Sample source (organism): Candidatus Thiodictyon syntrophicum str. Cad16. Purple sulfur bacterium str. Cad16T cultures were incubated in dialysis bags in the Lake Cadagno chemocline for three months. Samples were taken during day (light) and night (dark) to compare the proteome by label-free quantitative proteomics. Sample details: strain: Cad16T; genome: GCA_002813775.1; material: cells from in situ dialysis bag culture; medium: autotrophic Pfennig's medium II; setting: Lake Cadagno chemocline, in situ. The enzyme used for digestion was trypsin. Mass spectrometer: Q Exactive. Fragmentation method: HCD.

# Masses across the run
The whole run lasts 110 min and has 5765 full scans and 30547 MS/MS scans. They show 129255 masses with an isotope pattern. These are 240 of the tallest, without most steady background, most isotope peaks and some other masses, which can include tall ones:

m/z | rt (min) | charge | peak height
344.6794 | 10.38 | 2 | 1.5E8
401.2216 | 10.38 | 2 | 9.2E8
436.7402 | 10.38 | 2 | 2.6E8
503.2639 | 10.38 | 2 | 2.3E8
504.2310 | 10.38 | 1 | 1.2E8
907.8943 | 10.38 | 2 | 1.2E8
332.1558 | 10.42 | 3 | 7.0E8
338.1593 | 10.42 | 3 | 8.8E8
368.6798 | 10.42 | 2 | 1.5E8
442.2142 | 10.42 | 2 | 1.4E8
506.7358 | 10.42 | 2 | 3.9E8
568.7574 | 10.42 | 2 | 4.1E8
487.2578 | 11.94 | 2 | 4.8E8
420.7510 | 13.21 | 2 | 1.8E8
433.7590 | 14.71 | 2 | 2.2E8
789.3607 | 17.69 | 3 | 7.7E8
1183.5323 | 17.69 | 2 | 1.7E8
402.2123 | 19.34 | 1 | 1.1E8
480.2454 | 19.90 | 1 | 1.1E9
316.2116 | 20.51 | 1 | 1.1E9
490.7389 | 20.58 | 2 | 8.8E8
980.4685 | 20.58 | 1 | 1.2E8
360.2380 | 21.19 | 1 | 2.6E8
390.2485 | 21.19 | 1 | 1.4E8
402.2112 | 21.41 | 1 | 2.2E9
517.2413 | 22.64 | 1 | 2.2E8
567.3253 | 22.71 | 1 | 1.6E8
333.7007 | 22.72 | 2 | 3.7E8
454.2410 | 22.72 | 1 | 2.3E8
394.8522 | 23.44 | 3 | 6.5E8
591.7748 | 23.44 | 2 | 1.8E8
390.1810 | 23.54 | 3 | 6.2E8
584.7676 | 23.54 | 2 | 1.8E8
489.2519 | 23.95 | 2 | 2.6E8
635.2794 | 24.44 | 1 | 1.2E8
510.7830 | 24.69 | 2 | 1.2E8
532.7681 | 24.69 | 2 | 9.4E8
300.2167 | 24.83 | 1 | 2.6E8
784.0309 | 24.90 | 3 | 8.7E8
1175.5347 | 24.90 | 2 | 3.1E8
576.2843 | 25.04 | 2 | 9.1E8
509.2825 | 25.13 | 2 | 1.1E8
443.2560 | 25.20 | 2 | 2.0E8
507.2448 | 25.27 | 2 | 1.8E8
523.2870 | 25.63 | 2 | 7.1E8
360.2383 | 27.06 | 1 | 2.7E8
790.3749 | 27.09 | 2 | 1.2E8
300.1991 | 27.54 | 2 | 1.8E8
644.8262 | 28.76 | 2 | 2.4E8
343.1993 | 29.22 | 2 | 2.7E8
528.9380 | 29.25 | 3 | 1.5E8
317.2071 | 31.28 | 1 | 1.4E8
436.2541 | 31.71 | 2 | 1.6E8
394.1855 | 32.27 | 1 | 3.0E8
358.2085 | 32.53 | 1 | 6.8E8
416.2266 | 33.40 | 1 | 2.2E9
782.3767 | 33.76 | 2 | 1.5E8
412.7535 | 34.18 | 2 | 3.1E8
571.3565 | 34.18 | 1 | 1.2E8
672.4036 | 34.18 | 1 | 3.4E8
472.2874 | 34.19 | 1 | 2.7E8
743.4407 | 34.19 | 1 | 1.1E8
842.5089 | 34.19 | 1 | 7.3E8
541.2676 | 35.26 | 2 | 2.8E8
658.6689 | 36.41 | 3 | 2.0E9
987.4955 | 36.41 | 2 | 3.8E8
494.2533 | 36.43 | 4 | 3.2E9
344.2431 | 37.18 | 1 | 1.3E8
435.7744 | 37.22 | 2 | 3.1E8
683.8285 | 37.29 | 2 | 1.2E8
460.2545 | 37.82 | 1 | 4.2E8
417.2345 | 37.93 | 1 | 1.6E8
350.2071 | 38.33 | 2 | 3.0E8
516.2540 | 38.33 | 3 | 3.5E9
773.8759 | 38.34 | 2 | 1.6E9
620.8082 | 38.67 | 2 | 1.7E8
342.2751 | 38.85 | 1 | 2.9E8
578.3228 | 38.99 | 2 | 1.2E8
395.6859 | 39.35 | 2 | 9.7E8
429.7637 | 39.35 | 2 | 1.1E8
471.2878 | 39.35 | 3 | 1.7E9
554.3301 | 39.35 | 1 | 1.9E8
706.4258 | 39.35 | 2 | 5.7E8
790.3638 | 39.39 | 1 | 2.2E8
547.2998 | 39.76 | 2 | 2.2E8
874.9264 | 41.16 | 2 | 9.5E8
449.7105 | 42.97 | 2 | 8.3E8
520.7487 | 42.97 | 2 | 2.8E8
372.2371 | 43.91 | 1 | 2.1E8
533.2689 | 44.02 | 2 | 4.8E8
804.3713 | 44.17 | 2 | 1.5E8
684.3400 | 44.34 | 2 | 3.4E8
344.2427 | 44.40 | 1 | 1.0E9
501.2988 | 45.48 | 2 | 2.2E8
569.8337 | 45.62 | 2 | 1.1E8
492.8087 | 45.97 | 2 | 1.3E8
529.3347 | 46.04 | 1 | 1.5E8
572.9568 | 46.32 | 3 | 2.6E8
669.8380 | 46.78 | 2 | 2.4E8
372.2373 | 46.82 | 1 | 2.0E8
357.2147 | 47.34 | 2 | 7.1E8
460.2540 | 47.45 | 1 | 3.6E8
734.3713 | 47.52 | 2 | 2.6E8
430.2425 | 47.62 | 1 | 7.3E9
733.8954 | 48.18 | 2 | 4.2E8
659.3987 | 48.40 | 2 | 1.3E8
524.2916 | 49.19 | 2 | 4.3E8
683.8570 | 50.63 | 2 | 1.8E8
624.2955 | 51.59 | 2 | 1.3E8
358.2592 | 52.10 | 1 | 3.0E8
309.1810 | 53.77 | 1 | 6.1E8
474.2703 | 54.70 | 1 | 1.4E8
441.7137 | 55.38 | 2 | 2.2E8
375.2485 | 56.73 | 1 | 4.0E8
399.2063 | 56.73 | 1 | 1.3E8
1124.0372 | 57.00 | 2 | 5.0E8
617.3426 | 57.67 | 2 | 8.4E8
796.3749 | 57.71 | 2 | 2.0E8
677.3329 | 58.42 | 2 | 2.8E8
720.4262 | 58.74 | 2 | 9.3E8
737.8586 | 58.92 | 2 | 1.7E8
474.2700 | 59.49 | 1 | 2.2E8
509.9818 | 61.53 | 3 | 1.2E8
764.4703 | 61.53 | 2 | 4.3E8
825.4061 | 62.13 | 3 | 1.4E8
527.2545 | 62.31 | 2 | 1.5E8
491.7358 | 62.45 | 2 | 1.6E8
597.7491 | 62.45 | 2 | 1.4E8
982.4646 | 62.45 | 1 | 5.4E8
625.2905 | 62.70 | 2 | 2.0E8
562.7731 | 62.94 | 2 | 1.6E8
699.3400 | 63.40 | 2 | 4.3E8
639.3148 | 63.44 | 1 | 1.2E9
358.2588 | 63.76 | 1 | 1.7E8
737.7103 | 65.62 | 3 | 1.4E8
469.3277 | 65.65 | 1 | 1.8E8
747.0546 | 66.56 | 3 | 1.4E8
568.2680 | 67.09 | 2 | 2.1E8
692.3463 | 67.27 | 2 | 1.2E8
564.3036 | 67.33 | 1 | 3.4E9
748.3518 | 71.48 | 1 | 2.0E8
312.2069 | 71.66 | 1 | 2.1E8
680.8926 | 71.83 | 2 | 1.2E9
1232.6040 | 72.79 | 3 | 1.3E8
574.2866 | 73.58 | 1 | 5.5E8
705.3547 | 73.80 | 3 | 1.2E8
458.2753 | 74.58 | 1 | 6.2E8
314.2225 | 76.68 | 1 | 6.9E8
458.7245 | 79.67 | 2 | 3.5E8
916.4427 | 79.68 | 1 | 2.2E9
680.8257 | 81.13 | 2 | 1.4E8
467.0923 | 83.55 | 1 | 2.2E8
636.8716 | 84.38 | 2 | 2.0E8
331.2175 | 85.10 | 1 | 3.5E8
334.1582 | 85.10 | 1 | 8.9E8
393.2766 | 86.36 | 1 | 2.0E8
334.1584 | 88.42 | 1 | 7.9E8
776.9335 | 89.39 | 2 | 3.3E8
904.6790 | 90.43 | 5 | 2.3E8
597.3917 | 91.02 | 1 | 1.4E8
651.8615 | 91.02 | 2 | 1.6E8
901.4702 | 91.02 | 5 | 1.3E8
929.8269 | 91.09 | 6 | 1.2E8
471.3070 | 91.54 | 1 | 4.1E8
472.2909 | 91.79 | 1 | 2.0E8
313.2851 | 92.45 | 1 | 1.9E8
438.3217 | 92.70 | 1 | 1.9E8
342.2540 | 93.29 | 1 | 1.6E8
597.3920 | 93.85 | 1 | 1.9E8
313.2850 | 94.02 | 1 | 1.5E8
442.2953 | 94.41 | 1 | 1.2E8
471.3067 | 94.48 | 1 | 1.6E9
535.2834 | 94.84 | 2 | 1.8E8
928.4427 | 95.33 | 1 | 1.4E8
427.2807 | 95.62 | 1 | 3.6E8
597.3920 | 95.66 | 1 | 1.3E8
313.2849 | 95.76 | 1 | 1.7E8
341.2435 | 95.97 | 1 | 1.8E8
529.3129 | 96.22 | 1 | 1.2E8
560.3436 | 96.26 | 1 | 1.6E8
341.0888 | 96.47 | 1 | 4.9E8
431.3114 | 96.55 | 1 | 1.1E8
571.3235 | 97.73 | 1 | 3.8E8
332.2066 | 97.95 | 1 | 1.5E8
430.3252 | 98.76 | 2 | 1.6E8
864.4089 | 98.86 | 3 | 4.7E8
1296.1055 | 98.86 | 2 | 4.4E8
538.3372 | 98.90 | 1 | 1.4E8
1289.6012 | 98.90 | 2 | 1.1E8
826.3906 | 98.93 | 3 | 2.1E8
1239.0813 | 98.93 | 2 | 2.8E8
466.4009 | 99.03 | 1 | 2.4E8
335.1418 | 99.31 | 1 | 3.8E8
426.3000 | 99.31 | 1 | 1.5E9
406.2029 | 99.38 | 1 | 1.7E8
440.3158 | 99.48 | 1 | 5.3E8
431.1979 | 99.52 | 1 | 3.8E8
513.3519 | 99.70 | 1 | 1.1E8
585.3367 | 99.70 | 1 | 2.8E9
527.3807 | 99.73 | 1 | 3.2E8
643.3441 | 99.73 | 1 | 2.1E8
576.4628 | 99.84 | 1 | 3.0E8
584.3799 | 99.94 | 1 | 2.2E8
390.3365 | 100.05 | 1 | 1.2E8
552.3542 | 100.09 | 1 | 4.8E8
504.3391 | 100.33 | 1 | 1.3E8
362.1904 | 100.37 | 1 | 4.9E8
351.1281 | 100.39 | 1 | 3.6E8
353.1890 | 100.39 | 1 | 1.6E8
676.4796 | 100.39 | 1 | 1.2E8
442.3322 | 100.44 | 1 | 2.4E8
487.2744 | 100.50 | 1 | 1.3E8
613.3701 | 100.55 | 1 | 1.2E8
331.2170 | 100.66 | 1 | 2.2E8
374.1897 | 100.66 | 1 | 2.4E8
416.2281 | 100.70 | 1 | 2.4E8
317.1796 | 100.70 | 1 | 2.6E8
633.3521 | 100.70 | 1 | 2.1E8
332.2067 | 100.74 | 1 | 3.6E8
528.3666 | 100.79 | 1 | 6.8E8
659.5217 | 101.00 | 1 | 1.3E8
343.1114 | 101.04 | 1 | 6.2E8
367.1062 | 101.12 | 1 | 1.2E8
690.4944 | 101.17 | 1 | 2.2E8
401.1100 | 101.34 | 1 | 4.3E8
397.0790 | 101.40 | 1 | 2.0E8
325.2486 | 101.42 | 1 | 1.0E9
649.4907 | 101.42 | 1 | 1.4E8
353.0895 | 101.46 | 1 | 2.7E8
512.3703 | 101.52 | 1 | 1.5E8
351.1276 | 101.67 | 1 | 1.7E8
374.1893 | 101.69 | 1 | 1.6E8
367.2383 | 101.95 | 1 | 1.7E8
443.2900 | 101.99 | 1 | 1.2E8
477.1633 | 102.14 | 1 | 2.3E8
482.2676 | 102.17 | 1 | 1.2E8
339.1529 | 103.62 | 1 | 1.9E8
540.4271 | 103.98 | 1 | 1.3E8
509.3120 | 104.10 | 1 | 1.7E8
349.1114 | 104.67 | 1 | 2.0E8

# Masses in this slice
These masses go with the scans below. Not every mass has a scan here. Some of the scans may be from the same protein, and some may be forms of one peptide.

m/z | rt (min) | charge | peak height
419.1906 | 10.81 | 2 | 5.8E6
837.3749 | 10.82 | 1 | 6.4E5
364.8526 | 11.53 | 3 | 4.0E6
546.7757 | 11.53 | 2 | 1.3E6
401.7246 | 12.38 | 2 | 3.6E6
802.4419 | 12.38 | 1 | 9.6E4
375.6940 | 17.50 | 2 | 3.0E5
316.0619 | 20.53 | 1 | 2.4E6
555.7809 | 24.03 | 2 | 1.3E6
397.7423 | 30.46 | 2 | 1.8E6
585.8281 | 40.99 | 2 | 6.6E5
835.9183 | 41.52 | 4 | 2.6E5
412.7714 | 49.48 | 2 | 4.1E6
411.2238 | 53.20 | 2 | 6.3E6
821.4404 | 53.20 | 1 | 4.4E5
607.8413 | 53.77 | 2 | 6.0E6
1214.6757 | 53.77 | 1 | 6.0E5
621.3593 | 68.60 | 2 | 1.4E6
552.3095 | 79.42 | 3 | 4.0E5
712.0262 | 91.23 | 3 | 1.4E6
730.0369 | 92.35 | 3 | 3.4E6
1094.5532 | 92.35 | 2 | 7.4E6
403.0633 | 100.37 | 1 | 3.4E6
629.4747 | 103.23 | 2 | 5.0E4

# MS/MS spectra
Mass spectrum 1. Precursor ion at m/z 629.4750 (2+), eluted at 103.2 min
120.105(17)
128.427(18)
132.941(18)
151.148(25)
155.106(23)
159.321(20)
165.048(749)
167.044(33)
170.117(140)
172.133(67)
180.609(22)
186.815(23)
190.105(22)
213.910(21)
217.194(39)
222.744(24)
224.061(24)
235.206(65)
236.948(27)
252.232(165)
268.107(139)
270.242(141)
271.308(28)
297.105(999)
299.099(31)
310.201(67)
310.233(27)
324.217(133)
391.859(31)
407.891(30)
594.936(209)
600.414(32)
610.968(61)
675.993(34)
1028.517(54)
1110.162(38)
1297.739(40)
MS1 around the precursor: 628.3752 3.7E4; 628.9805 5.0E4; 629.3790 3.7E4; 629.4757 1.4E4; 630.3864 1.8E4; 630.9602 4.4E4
Proposed sequence: none found

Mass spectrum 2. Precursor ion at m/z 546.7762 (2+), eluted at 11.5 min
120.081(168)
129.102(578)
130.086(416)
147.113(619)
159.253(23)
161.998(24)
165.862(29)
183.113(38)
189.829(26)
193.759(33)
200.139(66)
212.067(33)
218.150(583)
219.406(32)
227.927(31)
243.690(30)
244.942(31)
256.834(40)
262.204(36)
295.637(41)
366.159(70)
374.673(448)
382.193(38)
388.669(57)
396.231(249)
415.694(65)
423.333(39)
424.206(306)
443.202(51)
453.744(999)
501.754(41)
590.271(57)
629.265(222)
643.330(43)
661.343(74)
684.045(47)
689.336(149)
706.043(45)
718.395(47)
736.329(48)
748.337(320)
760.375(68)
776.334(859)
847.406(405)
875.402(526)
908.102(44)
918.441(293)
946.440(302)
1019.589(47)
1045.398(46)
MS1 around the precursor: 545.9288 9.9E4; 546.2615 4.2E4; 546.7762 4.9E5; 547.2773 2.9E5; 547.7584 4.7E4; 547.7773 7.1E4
Proposed sequence: ADDRGNFVAK
Probability correct: 99%
Source protein: Uncharacterized protein (THSYN_18790, A0A2K8UI80, Candidatus Thiodictyon)
Peak labels: F immonium 120.08, y_1-18 129.10, y_1-17 130.09, y_1 147.11, y_2-18 200.14, y_2 218.15, b_7^2 388.67, y_7^2 396.23, internal DRGN 443.20, y_8^2 453.74, b_6 629.27, a_7 748.34, b_7 776.33, a_8 847.41, b_8 875.40, a_9 918.44, b_9 946.44

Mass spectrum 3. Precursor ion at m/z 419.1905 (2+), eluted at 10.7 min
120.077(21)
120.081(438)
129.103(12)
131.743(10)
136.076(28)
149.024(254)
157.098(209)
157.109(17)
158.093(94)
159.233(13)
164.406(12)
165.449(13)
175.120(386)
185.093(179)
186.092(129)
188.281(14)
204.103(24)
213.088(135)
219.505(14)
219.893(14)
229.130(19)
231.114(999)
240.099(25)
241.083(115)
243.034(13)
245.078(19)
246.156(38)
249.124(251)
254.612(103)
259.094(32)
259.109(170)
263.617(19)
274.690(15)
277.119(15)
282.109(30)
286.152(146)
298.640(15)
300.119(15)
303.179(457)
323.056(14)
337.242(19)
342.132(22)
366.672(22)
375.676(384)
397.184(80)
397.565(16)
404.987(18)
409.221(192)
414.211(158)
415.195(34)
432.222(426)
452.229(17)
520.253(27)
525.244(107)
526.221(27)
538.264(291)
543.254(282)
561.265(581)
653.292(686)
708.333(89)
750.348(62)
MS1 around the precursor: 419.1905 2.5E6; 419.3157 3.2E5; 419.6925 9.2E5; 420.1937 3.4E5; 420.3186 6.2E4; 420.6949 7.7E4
Proposed sequence: SPDEYAR
Probability correct: 99%
Source protein: DUF475 domain-containing protein (THSYN_05175, A0A2K8U5T8, Candidatus Thiodictyon)
Peak labels: Y immonium 136.08, a_2 157.10, y_1-18 157.11, y_1-17 158.09, y_1 175.12, b_2 185.09, y_2-17 229.13, y_2 246.16, b_3-18 282.11, b_3 300.12, internal PDE 342.13, y_6-18^2 366.67, y_6^2 375.68, y_3 409.22, y_4-18 520.25, y_4 538.26, y_5 653.29, y_6 750.35

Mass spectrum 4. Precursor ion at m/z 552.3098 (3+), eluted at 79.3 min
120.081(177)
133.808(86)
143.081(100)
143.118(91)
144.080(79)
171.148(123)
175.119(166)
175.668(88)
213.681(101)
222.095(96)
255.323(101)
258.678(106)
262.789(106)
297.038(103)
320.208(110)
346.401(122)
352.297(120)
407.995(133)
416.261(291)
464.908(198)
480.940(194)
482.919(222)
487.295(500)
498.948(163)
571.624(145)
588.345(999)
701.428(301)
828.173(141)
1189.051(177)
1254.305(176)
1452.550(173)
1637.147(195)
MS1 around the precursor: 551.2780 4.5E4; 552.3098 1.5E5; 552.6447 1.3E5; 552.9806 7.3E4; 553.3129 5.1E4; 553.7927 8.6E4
Proposed sequence: AAIGQEVEGVITAAAVR
Probability correct: 90%
Source protein: Glycerol-3-phosphate dehydrogenase [NAD(P)+] (gpsA, A0A2K8UGB1, Candidatus Thiodictyon)
Peak labels: b_2 143.08, y_1 175.12, y_4 416.26, y_5 487.30, y_6 588.35, y_7 701.43

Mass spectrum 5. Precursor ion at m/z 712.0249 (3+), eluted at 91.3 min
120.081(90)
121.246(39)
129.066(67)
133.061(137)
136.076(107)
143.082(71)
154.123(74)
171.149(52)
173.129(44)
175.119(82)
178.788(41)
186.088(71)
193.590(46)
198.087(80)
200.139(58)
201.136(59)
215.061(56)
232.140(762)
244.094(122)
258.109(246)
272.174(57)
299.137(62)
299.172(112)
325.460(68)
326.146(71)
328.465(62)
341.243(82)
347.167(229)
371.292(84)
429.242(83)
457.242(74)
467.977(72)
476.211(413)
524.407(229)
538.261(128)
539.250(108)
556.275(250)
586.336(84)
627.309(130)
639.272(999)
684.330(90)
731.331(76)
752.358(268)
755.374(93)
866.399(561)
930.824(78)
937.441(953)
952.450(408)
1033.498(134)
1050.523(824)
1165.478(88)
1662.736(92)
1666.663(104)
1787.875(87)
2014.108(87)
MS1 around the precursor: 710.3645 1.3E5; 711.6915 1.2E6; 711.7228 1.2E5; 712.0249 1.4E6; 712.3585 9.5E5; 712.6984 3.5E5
Proposed sequence: AADQGLAGAQSILANLYEDGR via the M+1 peak
Probability correct: 99%
Source protein: Sel1 repeat family protein (THSYN_11185, A0A2K8U8T7, Candidatus Thiodictyon)
Peak labels: internal AG 129.07, Y immonium 136.08, b_2 143.08, y_1 175.12, internal QG 186.09, y_2 232.14, internal DQ 244.09, b_3 258.11, internal QGL 299.17, y_3 347.17, y_4 476.21, b_6-18 538.26, b_6-17 539.25, b_6 556.28, b_7 627.31, y_5 639.27, b_8 684.33, y_6 752.36, b_9 755.37, y_7 866.40, y_8 937.44, b_11-18 952.45, y_9-17 1033.50, y_9 1050.52

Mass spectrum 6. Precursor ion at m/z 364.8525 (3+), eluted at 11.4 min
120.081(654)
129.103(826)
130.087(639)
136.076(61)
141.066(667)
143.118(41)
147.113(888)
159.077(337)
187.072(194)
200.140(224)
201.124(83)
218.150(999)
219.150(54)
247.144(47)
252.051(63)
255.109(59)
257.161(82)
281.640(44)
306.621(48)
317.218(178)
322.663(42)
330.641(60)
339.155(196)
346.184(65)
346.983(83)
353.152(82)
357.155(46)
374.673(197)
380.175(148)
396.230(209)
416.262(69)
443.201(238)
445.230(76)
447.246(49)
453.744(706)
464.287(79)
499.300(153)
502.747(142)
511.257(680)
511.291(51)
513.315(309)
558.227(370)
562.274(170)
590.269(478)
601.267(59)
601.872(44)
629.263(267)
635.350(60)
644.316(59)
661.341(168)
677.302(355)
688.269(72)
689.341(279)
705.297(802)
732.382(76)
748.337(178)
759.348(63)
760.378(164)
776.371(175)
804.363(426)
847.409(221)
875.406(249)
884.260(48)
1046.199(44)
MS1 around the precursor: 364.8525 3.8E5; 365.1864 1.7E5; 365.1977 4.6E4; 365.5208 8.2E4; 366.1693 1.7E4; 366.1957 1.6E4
The same neutral mass as scan 2, at another charge and at about the same time. Shared peaks include that scan's b_6, b_8, y_1, y_2, y_7^2 and y_8^2.
Proposed sequence: ADDRGNFVAK
Probability correct: 99%
Source protein: Uncharacterized protein (THSYN_18790, A0A2K8UI80, Candidatus Thiodictyon)
Peak labels: F immonium 120.08, y_1-18 129.10, y_1-17 130.09, y_1 147.11, a_2 159.08, b_2 187.07, y_2-18 200.14, y_2-17 201.12, y_2 218.15, internal FV-28 219.15, internal FV 247.14, b_6-17^2 306.62, y_3 317.22, y_7^2 396.23, internal DRGN 443.20, y_8-17^2 445.23, y_8^2 453.74, y_4 464.29, y_9-17^2 502.75, y_9^2 511.26, a_6 601.27, b_6 629.26, y_6 635.35, a_8 847.41, b_8 875.41

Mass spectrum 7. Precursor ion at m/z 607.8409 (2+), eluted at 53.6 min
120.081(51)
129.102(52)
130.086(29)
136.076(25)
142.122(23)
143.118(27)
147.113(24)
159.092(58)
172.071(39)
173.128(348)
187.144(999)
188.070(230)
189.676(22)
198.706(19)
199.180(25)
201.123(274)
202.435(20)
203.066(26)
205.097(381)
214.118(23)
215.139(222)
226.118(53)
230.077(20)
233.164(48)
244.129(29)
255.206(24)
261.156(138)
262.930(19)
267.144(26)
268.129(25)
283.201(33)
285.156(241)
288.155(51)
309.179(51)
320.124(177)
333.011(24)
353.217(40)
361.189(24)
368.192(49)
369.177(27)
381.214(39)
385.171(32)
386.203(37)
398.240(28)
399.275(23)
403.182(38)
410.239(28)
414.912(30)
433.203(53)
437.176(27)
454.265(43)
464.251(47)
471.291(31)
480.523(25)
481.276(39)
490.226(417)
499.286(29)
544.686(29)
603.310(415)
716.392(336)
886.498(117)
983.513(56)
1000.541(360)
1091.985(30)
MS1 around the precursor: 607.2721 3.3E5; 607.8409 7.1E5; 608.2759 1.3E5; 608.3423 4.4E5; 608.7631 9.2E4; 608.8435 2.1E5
Proposed sequence: TLNGLIIGGDNK
Probability correct: 99%
Source protein: Uncharacterized protein (THSYN_18790, A0A2K8UI80, Candidatus Thiodictyon)
Peak labels: y_1-18 129.10, y_1-17 130.09, y_1 147.11, internal NG 172.07, a_2 187.14, b_2 215.14, internal DN 230.08, y_2-17 244.13, y_2 261.16, internal LNG 285.16, b_4-18 368.19, b_4-17 369.18, b_4 386.20, internal LNGL 398.24, y_4 433.20, a_5 471.29, b_5-18 481.28, y_5 490.23, b_5 499.29, y_6 603.31, y_7 716.39, y_9 886.50, y_10-17 983.51, y_10 1000.54

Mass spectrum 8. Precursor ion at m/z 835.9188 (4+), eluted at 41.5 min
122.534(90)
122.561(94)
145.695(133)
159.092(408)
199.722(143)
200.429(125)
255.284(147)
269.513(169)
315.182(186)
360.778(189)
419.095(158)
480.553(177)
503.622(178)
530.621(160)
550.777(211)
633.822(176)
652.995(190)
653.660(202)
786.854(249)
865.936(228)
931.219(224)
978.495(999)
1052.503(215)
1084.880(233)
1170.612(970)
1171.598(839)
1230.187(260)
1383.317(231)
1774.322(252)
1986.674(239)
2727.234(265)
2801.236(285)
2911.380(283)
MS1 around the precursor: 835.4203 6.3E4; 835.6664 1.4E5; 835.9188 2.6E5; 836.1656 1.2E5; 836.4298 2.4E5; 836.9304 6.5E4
Proposed sequence: no confident match

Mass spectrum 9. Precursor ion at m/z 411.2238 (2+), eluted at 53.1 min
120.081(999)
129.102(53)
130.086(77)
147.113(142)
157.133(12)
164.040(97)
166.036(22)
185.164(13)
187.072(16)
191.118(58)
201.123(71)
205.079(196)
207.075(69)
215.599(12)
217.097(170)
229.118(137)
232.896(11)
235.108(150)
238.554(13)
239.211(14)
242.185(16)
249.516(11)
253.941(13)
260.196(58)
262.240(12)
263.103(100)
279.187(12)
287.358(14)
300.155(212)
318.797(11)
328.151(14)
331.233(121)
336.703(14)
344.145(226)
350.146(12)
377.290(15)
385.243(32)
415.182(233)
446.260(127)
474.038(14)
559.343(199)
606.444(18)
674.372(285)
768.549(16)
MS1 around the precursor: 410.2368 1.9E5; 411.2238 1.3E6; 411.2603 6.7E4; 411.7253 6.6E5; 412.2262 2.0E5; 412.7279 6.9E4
Proposed sequence: FDIDAIK
Probability correct: 99%
Source protein: Uncharacterized protein (THSYN_18790, A0A2K8UI80, Candidatus Thiodictyon)
Peak labels: F immonium 120.08, y_1-18 129.10, y_1-17 130.09, y_1 147.11, internal DA 187.07, internal DI-28 201.12, internal DI 229.12, a_2 235.11, y_2-18 242.19, y_2 260.20, b_2 263.10, internal IDA 300.16, y_3 331.23, internal DID 344.15, internal DIDA 415.18, y_4 446.26, y_5 559.34, y_6 674.37

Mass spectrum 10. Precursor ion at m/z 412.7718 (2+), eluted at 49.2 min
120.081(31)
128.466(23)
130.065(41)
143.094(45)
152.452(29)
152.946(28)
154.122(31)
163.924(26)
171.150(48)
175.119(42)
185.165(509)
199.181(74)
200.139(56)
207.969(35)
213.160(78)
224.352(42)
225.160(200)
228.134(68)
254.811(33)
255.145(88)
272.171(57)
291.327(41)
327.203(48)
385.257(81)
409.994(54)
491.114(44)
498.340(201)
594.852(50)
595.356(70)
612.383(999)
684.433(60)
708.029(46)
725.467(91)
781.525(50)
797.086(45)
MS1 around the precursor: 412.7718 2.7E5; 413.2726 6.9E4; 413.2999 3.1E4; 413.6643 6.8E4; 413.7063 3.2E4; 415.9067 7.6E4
Proposed sequence: VINILPR
Probability correct: 99%
Source protein: Uncharacterized protein (THSYN_18790, A0A2K8UI80, Candidatus Thiodictyon)
Peak labels: y_1 175.12, a_2 185.17, internal IN-28 200.14, b_2 213.16, internal IN 228.13, y_2-17 255.15, y_2 272.17, b_3 327.20, y_3 385.26, y_4 498.34, y_5-17 595.36, y_5 612.38, y_6 725.47

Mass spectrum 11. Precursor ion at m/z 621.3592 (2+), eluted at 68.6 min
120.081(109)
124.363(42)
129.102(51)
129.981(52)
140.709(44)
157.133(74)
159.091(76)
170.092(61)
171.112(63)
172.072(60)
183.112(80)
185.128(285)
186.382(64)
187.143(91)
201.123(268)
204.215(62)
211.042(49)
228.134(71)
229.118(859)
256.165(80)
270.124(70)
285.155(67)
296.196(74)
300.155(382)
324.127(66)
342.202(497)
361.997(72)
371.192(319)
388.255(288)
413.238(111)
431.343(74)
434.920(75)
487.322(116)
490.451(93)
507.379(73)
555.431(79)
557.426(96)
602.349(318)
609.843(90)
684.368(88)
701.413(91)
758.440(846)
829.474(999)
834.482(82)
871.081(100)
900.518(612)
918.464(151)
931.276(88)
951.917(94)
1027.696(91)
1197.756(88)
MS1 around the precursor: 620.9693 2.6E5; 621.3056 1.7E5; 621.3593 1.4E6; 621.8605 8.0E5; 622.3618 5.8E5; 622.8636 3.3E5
Proposed sequence: LDLAAGVDVQIK
Probability correct: 99%
Source protein: Small ribosomal subunit protein uS10 (rpsJ, A0A2K8UDL8, Candidatus Thiodictyon)
Peak labels: y_1-18 129.10, internal LA-28 157.13, internal LA 185.13, a_2 201.12, internal VQ 228.13, b_2 229.12, internal LAA 256.17, internal DLA 300.16, b_3 342.20, internal DLAA 371.19, y_3 388.26, b_4 413.24, y_4 487.32, y_5 602.35, y_6 701.41, y_7 758.44, y_8 829.47, y_9 900.52

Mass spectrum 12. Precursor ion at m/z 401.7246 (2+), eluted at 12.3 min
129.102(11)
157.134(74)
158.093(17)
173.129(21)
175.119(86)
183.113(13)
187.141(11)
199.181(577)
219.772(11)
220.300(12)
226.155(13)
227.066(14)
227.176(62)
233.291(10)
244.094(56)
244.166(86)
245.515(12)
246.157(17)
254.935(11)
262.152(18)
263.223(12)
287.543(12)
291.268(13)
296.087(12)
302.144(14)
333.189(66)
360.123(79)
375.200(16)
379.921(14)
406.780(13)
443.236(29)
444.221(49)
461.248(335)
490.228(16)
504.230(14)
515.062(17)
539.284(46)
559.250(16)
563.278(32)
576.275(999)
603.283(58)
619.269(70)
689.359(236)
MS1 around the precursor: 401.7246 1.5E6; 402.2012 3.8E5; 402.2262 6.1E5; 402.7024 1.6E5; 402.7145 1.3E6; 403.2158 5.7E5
Proposed sequence: LIDQSAR
Probability correct: 99%
Source protein: Small ribosomal subunit protein uS10 (rpsJ, A0A2K8UDL8, Candidatus Thiodictyon)
Peak labels: y_1-17 158.09, y_1 175.12, a_2 199.18, b_2 227.18, internal DQ 244.09, y_2 246.16, y_3 333.19, y_4-18 443.24, y_4-17 444.22, y_4 461.25, b_5-18 539.28, y_5-17 559.25, y_5 576.28, y_6 689.36

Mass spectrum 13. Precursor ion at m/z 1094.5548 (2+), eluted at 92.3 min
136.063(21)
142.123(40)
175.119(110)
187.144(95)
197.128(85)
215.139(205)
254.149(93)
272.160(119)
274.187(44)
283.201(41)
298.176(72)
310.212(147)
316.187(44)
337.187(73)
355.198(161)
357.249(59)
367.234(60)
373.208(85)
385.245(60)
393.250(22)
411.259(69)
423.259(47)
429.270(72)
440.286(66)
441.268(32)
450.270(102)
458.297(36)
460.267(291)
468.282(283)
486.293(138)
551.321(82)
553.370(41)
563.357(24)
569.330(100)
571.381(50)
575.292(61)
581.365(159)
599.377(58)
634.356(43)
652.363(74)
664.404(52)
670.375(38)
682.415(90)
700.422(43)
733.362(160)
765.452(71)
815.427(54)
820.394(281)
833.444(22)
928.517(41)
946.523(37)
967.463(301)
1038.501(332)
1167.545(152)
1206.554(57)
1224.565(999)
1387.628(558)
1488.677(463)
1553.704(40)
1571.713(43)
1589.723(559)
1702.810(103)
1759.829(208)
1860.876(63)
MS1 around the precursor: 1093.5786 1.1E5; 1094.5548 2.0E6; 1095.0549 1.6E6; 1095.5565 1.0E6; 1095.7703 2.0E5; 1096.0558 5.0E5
Proposed sequence: LTLTGLTTYGEAFSGTDWVR
Probability correct: 99%
Source protein: Uncharacterized protein (THSYN_18790, A0A2K8UI80, Candidatus Thiodictyon)
Peak labels: y_1 175.12, a_2 187.14, b_2-18 197.13, b_2 215.14, internal LTG-18 254.15, internal LTG 272.16, y_2 274.19, internal TLT-18 298.18, b_3-18 310.21, internal TLT 316.19, internal TLTG 373.21, internal LTGL 385.25, b_4-18 411.26, b_4 429.27, a_5 458.30, y_3 460.27, b_5-18 468.28, b_5 486.29, a_6 571.38, y_4 575.29, b_6-18 581.37, b_6 599.38, b_7-18 682.42, b_7 700.42, y_6 733.36, y_7 820.39, b_9-18 946.52, y_8 967.46, y_9 1038.50, y_10 1167.55, y_11-18 1206.55, y_11 1224.57, y_12 1387.63, y_13 1488.68, y_14-18 1571.71, y_14 1589.72, y_15 1702.81, y_16 1759.83, y_17 1860.88

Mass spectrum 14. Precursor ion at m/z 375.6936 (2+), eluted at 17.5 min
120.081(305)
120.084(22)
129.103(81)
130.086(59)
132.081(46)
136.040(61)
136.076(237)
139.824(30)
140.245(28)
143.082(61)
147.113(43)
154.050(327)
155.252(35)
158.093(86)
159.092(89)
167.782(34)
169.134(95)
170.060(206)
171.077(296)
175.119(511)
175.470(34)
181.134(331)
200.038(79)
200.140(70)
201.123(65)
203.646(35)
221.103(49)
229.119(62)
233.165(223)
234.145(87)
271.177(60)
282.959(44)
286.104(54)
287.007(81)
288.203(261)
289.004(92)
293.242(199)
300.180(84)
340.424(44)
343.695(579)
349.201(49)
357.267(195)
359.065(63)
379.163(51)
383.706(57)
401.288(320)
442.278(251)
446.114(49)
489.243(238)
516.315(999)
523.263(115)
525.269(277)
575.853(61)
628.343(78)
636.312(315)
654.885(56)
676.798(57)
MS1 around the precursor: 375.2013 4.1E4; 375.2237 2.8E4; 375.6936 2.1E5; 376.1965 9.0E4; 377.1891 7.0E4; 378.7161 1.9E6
Proposed sequence: unassigned

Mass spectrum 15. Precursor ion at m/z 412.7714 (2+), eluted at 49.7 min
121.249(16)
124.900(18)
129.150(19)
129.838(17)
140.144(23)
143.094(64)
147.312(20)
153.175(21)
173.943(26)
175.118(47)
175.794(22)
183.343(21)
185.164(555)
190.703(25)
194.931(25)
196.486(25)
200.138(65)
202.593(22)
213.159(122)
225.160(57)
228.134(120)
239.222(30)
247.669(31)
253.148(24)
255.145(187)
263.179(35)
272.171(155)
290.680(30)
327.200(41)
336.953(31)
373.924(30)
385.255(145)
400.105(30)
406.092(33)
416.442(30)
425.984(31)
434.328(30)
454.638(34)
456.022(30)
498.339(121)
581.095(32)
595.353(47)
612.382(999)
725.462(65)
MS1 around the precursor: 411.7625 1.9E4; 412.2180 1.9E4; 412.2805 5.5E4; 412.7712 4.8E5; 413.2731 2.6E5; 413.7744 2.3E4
Same precursor as scan 10. Shared peaks include that scan's b_2, b_3, y_1, y_2, y_3, y_4, y_5 and y_6.
Proposed sequence: VINILPR
Probability correct: 99%
Source protein: Uncharacterized protein (THSYN_18790, A0A2K8UI80, Candidatus Thiodictyon)
Peak labels: y_1 175.12, a_2 185.16, internal IN-28 200.14, b_2 213.16, internal IN 228.13, y_2-17 255.15, y_2 272.17, b_3 327.20, y_3 385.26, y_4 498.34, y_5-17 595.35, y_5 612.38, y_6 725.46

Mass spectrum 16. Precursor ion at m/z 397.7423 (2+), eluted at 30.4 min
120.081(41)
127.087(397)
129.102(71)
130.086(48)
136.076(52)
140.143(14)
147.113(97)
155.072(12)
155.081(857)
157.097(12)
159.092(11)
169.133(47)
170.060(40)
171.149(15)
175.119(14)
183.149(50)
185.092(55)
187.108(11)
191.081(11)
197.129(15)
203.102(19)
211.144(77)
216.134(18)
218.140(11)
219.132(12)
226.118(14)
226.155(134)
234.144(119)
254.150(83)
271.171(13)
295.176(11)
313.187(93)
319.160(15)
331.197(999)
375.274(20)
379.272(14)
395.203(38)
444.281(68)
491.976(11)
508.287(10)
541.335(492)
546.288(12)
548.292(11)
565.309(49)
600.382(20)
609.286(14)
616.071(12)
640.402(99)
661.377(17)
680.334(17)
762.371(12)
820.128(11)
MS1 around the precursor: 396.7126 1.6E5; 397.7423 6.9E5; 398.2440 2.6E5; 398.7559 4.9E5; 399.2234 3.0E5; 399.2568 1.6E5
Proposed sequence: GPVPLPSK
Probability correct: 99%
Source protein: Small ribosomal subunit protein uS10 (rpsJ, A0A2K8UDL8, Candidatus Thiodictyon)
Peak labels: a_2 127.09, y_1-18 129.10, y_1-17 130.09, y_1 147.11, b_2 155.08, internal PS-28 157.10, internal PV-28 169.13, internal PL-28 183.15, internal PS 185.09, internal PV 197.13, internal PL 211.14, y_2-18 216.13, a_3 226.16, y_2 234.14, b_3 254.15, y_5^2 271.17, y_3-18 313.19, y_3 331.20, y_4 444.28, y_5 541.34, y_6 640.40

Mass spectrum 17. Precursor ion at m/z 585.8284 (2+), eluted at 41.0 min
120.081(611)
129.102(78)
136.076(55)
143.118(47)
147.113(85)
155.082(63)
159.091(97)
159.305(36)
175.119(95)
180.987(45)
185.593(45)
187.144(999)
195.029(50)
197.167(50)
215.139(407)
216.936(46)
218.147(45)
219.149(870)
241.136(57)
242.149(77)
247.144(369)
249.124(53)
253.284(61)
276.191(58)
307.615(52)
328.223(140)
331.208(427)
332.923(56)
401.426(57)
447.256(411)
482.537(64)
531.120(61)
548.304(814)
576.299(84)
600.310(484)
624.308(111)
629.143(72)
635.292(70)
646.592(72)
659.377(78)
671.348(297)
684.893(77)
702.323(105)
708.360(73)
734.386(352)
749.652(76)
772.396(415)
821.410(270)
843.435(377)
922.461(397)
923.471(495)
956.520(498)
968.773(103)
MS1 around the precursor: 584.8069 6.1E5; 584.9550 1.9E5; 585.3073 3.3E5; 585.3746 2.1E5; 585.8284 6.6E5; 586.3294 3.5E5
Proposed sequence: TILATAGPDGVR
Probability correct: 99%
Source protein: Hydrogenase maturation factor (THSYN_20515, A0A2K8UBX2, Candidatus Thiodictyon)
Peak labels: y_1 175.12, a_2 187.14, b_2 215.14, b_3 328.22, y_3 331.21, y_6 600.31, y_7 671.35, y_8 772.40, y_9 843.44, y_10 956.52

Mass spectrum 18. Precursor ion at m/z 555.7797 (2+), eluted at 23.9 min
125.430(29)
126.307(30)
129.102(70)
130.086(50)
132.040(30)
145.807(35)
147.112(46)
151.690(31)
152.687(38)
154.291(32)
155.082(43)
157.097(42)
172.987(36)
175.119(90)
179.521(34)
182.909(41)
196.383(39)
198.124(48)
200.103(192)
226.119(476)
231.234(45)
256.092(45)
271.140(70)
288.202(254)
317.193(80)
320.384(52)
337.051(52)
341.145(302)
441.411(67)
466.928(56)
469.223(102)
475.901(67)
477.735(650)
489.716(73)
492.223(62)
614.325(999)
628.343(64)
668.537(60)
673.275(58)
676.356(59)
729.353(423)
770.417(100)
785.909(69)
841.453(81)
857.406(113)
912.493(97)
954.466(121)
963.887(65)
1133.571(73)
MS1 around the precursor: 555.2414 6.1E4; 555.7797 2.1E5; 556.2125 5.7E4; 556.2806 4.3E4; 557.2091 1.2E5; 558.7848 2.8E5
Proposed sequence: GVPQDPAEAAR
Probability correct: 99%
Source protein: Sel1 repeat family protein (THSYN_11185, A0A2K8U8T7, Candidatus Thiodictyon)
Peak labels: a_2 129.10, b_2 157.10, y_1 175.12, internal PQ-28 198.12, internal PQ 226.12, y_3 317.19, internal PQD 341.15, y_9-17^2 469.22, y_9^2 477.74, y_6 614.33, y_7 729.35, y_8 857.41, y_9 954.47

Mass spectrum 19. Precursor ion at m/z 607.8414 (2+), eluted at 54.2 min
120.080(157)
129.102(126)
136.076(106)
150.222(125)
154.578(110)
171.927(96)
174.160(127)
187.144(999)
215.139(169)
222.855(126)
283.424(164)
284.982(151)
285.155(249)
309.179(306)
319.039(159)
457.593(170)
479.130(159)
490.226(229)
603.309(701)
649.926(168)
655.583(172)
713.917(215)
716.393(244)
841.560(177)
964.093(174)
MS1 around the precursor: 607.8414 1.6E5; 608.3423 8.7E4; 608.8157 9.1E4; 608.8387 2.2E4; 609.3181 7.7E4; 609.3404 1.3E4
Same precursor as scan 7. The peaks in common include that scan's b_2, y_5, y_6 and y_7.
Proposed sequence: TLNGLIIGGDNK
Probability correct: 90%
Source protein: Uncharacterized protein (THSYN_18790, A0A2K8UI80, Candidatus Thiodictyon)
Peak labels: y_1-18 129.10, a_2 187.14, b_2 215.14, internal LNG 285.16, y_5 490.23, y_6 603.31, y_7 716.39

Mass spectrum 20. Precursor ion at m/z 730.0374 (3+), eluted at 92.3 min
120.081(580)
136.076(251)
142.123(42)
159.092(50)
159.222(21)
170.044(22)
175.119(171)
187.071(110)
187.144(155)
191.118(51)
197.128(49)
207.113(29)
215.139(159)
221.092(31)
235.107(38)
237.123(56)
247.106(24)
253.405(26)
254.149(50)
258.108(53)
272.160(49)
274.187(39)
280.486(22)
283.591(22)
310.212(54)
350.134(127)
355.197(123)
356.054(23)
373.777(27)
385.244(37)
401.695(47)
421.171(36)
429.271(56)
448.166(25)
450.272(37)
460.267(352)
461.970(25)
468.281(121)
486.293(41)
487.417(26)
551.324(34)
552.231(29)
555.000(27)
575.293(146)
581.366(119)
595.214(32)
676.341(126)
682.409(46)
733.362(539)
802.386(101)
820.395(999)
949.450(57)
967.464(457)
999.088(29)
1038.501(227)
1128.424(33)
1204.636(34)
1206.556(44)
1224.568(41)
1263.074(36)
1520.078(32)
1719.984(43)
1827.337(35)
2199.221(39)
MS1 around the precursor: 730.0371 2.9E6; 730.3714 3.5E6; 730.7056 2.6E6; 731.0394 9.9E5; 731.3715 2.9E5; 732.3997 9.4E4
The same neutral mass as scan 13, at another charge and at about the same time. Shared peaks include scan 13's y_2, y_3, y_4, y_6, y_7, y_8, y_9 and y_11.
Proposed sequence: LTLTGLTTYGEAFSGTDWVR
Probability correct: 99%
Source protein: Uncharacterized protein (THSYN_18790, A0A2K8UI80, Candidatus Thiodictyon)
Peak labels: F immonium 120.08, Y immonium 136.08, W immonium 159.09, y_1 175.12, internal GE 187.07, a_2 187.14, b_2-18 197.13, internal FS-28 207.11, b_2 215.14, internal YG 221.09, internal FS 235.11, internal LTG-18 254.15, internal GEA 258.11, internal LTG 272.16, y_2 274.19, b_3-18 310.21, internal YGE 350.13, internal LTGL 385.24, y_7-18^2 401.70, internal YGEA 421.17, b_4 429.27, y_3 460.27, b_5-18 468.28, b_5 486.29, y_4 575.29, b_6-18 581.37, y_5 676.34, b_7-18 682.41, y_6 733.36, y_7-18 802.39, y_7 820.40, y_8-18 949.45, y_8 967.46, y_9 1038.50, y_11-18 1206.56, y_11 1224.57

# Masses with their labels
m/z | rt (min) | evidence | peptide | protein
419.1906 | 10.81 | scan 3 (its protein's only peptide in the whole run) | SPDEYAR | DUF475 domain-containing protein (A0A2K8U5T8) (rests on one peptide)
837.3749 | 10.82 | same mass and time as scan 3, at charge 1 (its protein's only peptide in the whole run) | SPDEYAR | DUF475 domain-containing protein (A0A2K8U5T8) (rests on one peptide)
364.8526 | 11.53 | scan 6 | ADDRGNFVAK | Uncharacterized protein (A0A2K8UI80)
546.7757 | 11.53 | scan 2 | ADDRGNFVAK | Uncharacterized protein (A0A2K8UI80)
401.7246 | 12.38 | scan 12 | LIDQSAR | rpsJ
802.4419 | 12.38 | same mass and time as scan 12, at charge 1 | LIDQSAR | rpsJ
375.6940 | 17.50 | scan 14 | unassigned | -
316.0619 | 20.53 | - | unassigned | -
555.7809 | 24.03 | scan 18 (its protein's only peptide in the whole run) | GVPQDPAEAAR | Sel1 repeat family protein (A0A2K8U8T7) (rests on one peptide)
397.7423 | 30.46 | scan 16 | GPVPLPSK | rpsJ
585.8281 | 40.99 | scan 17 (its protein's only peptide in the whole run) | TILATAGPDGVR | Hydrogenase maturation factor (A0A2K8UBX2) (rests on one peptide)
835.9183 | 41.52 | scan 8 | unassigned | -
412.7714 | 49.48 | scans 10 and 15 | VINILPR | Uncharacterized protein (A0A2K8UI80)
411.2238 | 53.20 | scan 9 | FDIDAIK | Uncharacterized protein (A0A2K8UI80)
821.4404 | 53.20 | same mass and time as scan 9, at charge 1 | FDIDAIK | Uncharacterized protein (A0A2K8UI80)
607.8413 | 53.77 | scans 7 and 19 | TLNGLIIGGDNK | Uncharacterized protein (A0A2K8UI80)
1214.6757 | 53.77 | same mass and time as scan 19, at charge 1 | TLNGLIIGGDNK | Uncharacterized protein (A0A2K8UI80)
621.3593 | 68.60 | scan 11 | LDLAAGVDVQIK | rpsJ
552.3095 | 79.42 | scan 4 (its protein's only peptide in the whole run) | AAIGQEVEGVITAAAVR | gpsA (rests on one peptide)
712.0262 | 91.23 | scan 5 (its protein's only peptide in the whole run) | AADQGLAGAQSILANLYEDGR via the M+1 peak | Sel1 repeat family protein (A0A2K8U8T7) (rests on one peptide)
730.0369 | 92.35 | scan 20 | LTLTGLTTYGEAFSGTDWVR | Uncharacterized protein (A0A2K8UI80)
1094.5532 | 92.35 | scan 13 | LTLTGLTTYGEAFSGTDWVR | Uncharacterized protein (A0A2K8UI80)
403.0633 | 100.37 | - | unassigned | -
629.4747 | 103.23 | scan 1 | unassigned | -

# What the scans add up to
- Scans 2, 6, 7, 9, 10, 13, 15, 19 and 20: 5 peptides of Uncharacterized protein (THSYN_18790, A0A2K8UI80, Candidatus Thiodictyon). These scans cover residues 76-131 of its 133 residues.
- Scans 5 and 18: 2 peptides of Sel1 repeat family protein (THSYN_11185, A0A2K8U8T7, Candidatus Thiodictyon). These scans cover residues 106-137 of its 147 residues.
- Scans 11, 12 and 16: 3 peptides of Small ribosomal subunit protein uS10 (rpsJ, A0A2K8UDL8, Candidatus Thiodictyon). These scans cover residues 17-23, 38-45 and 90-101 of its 103 residues.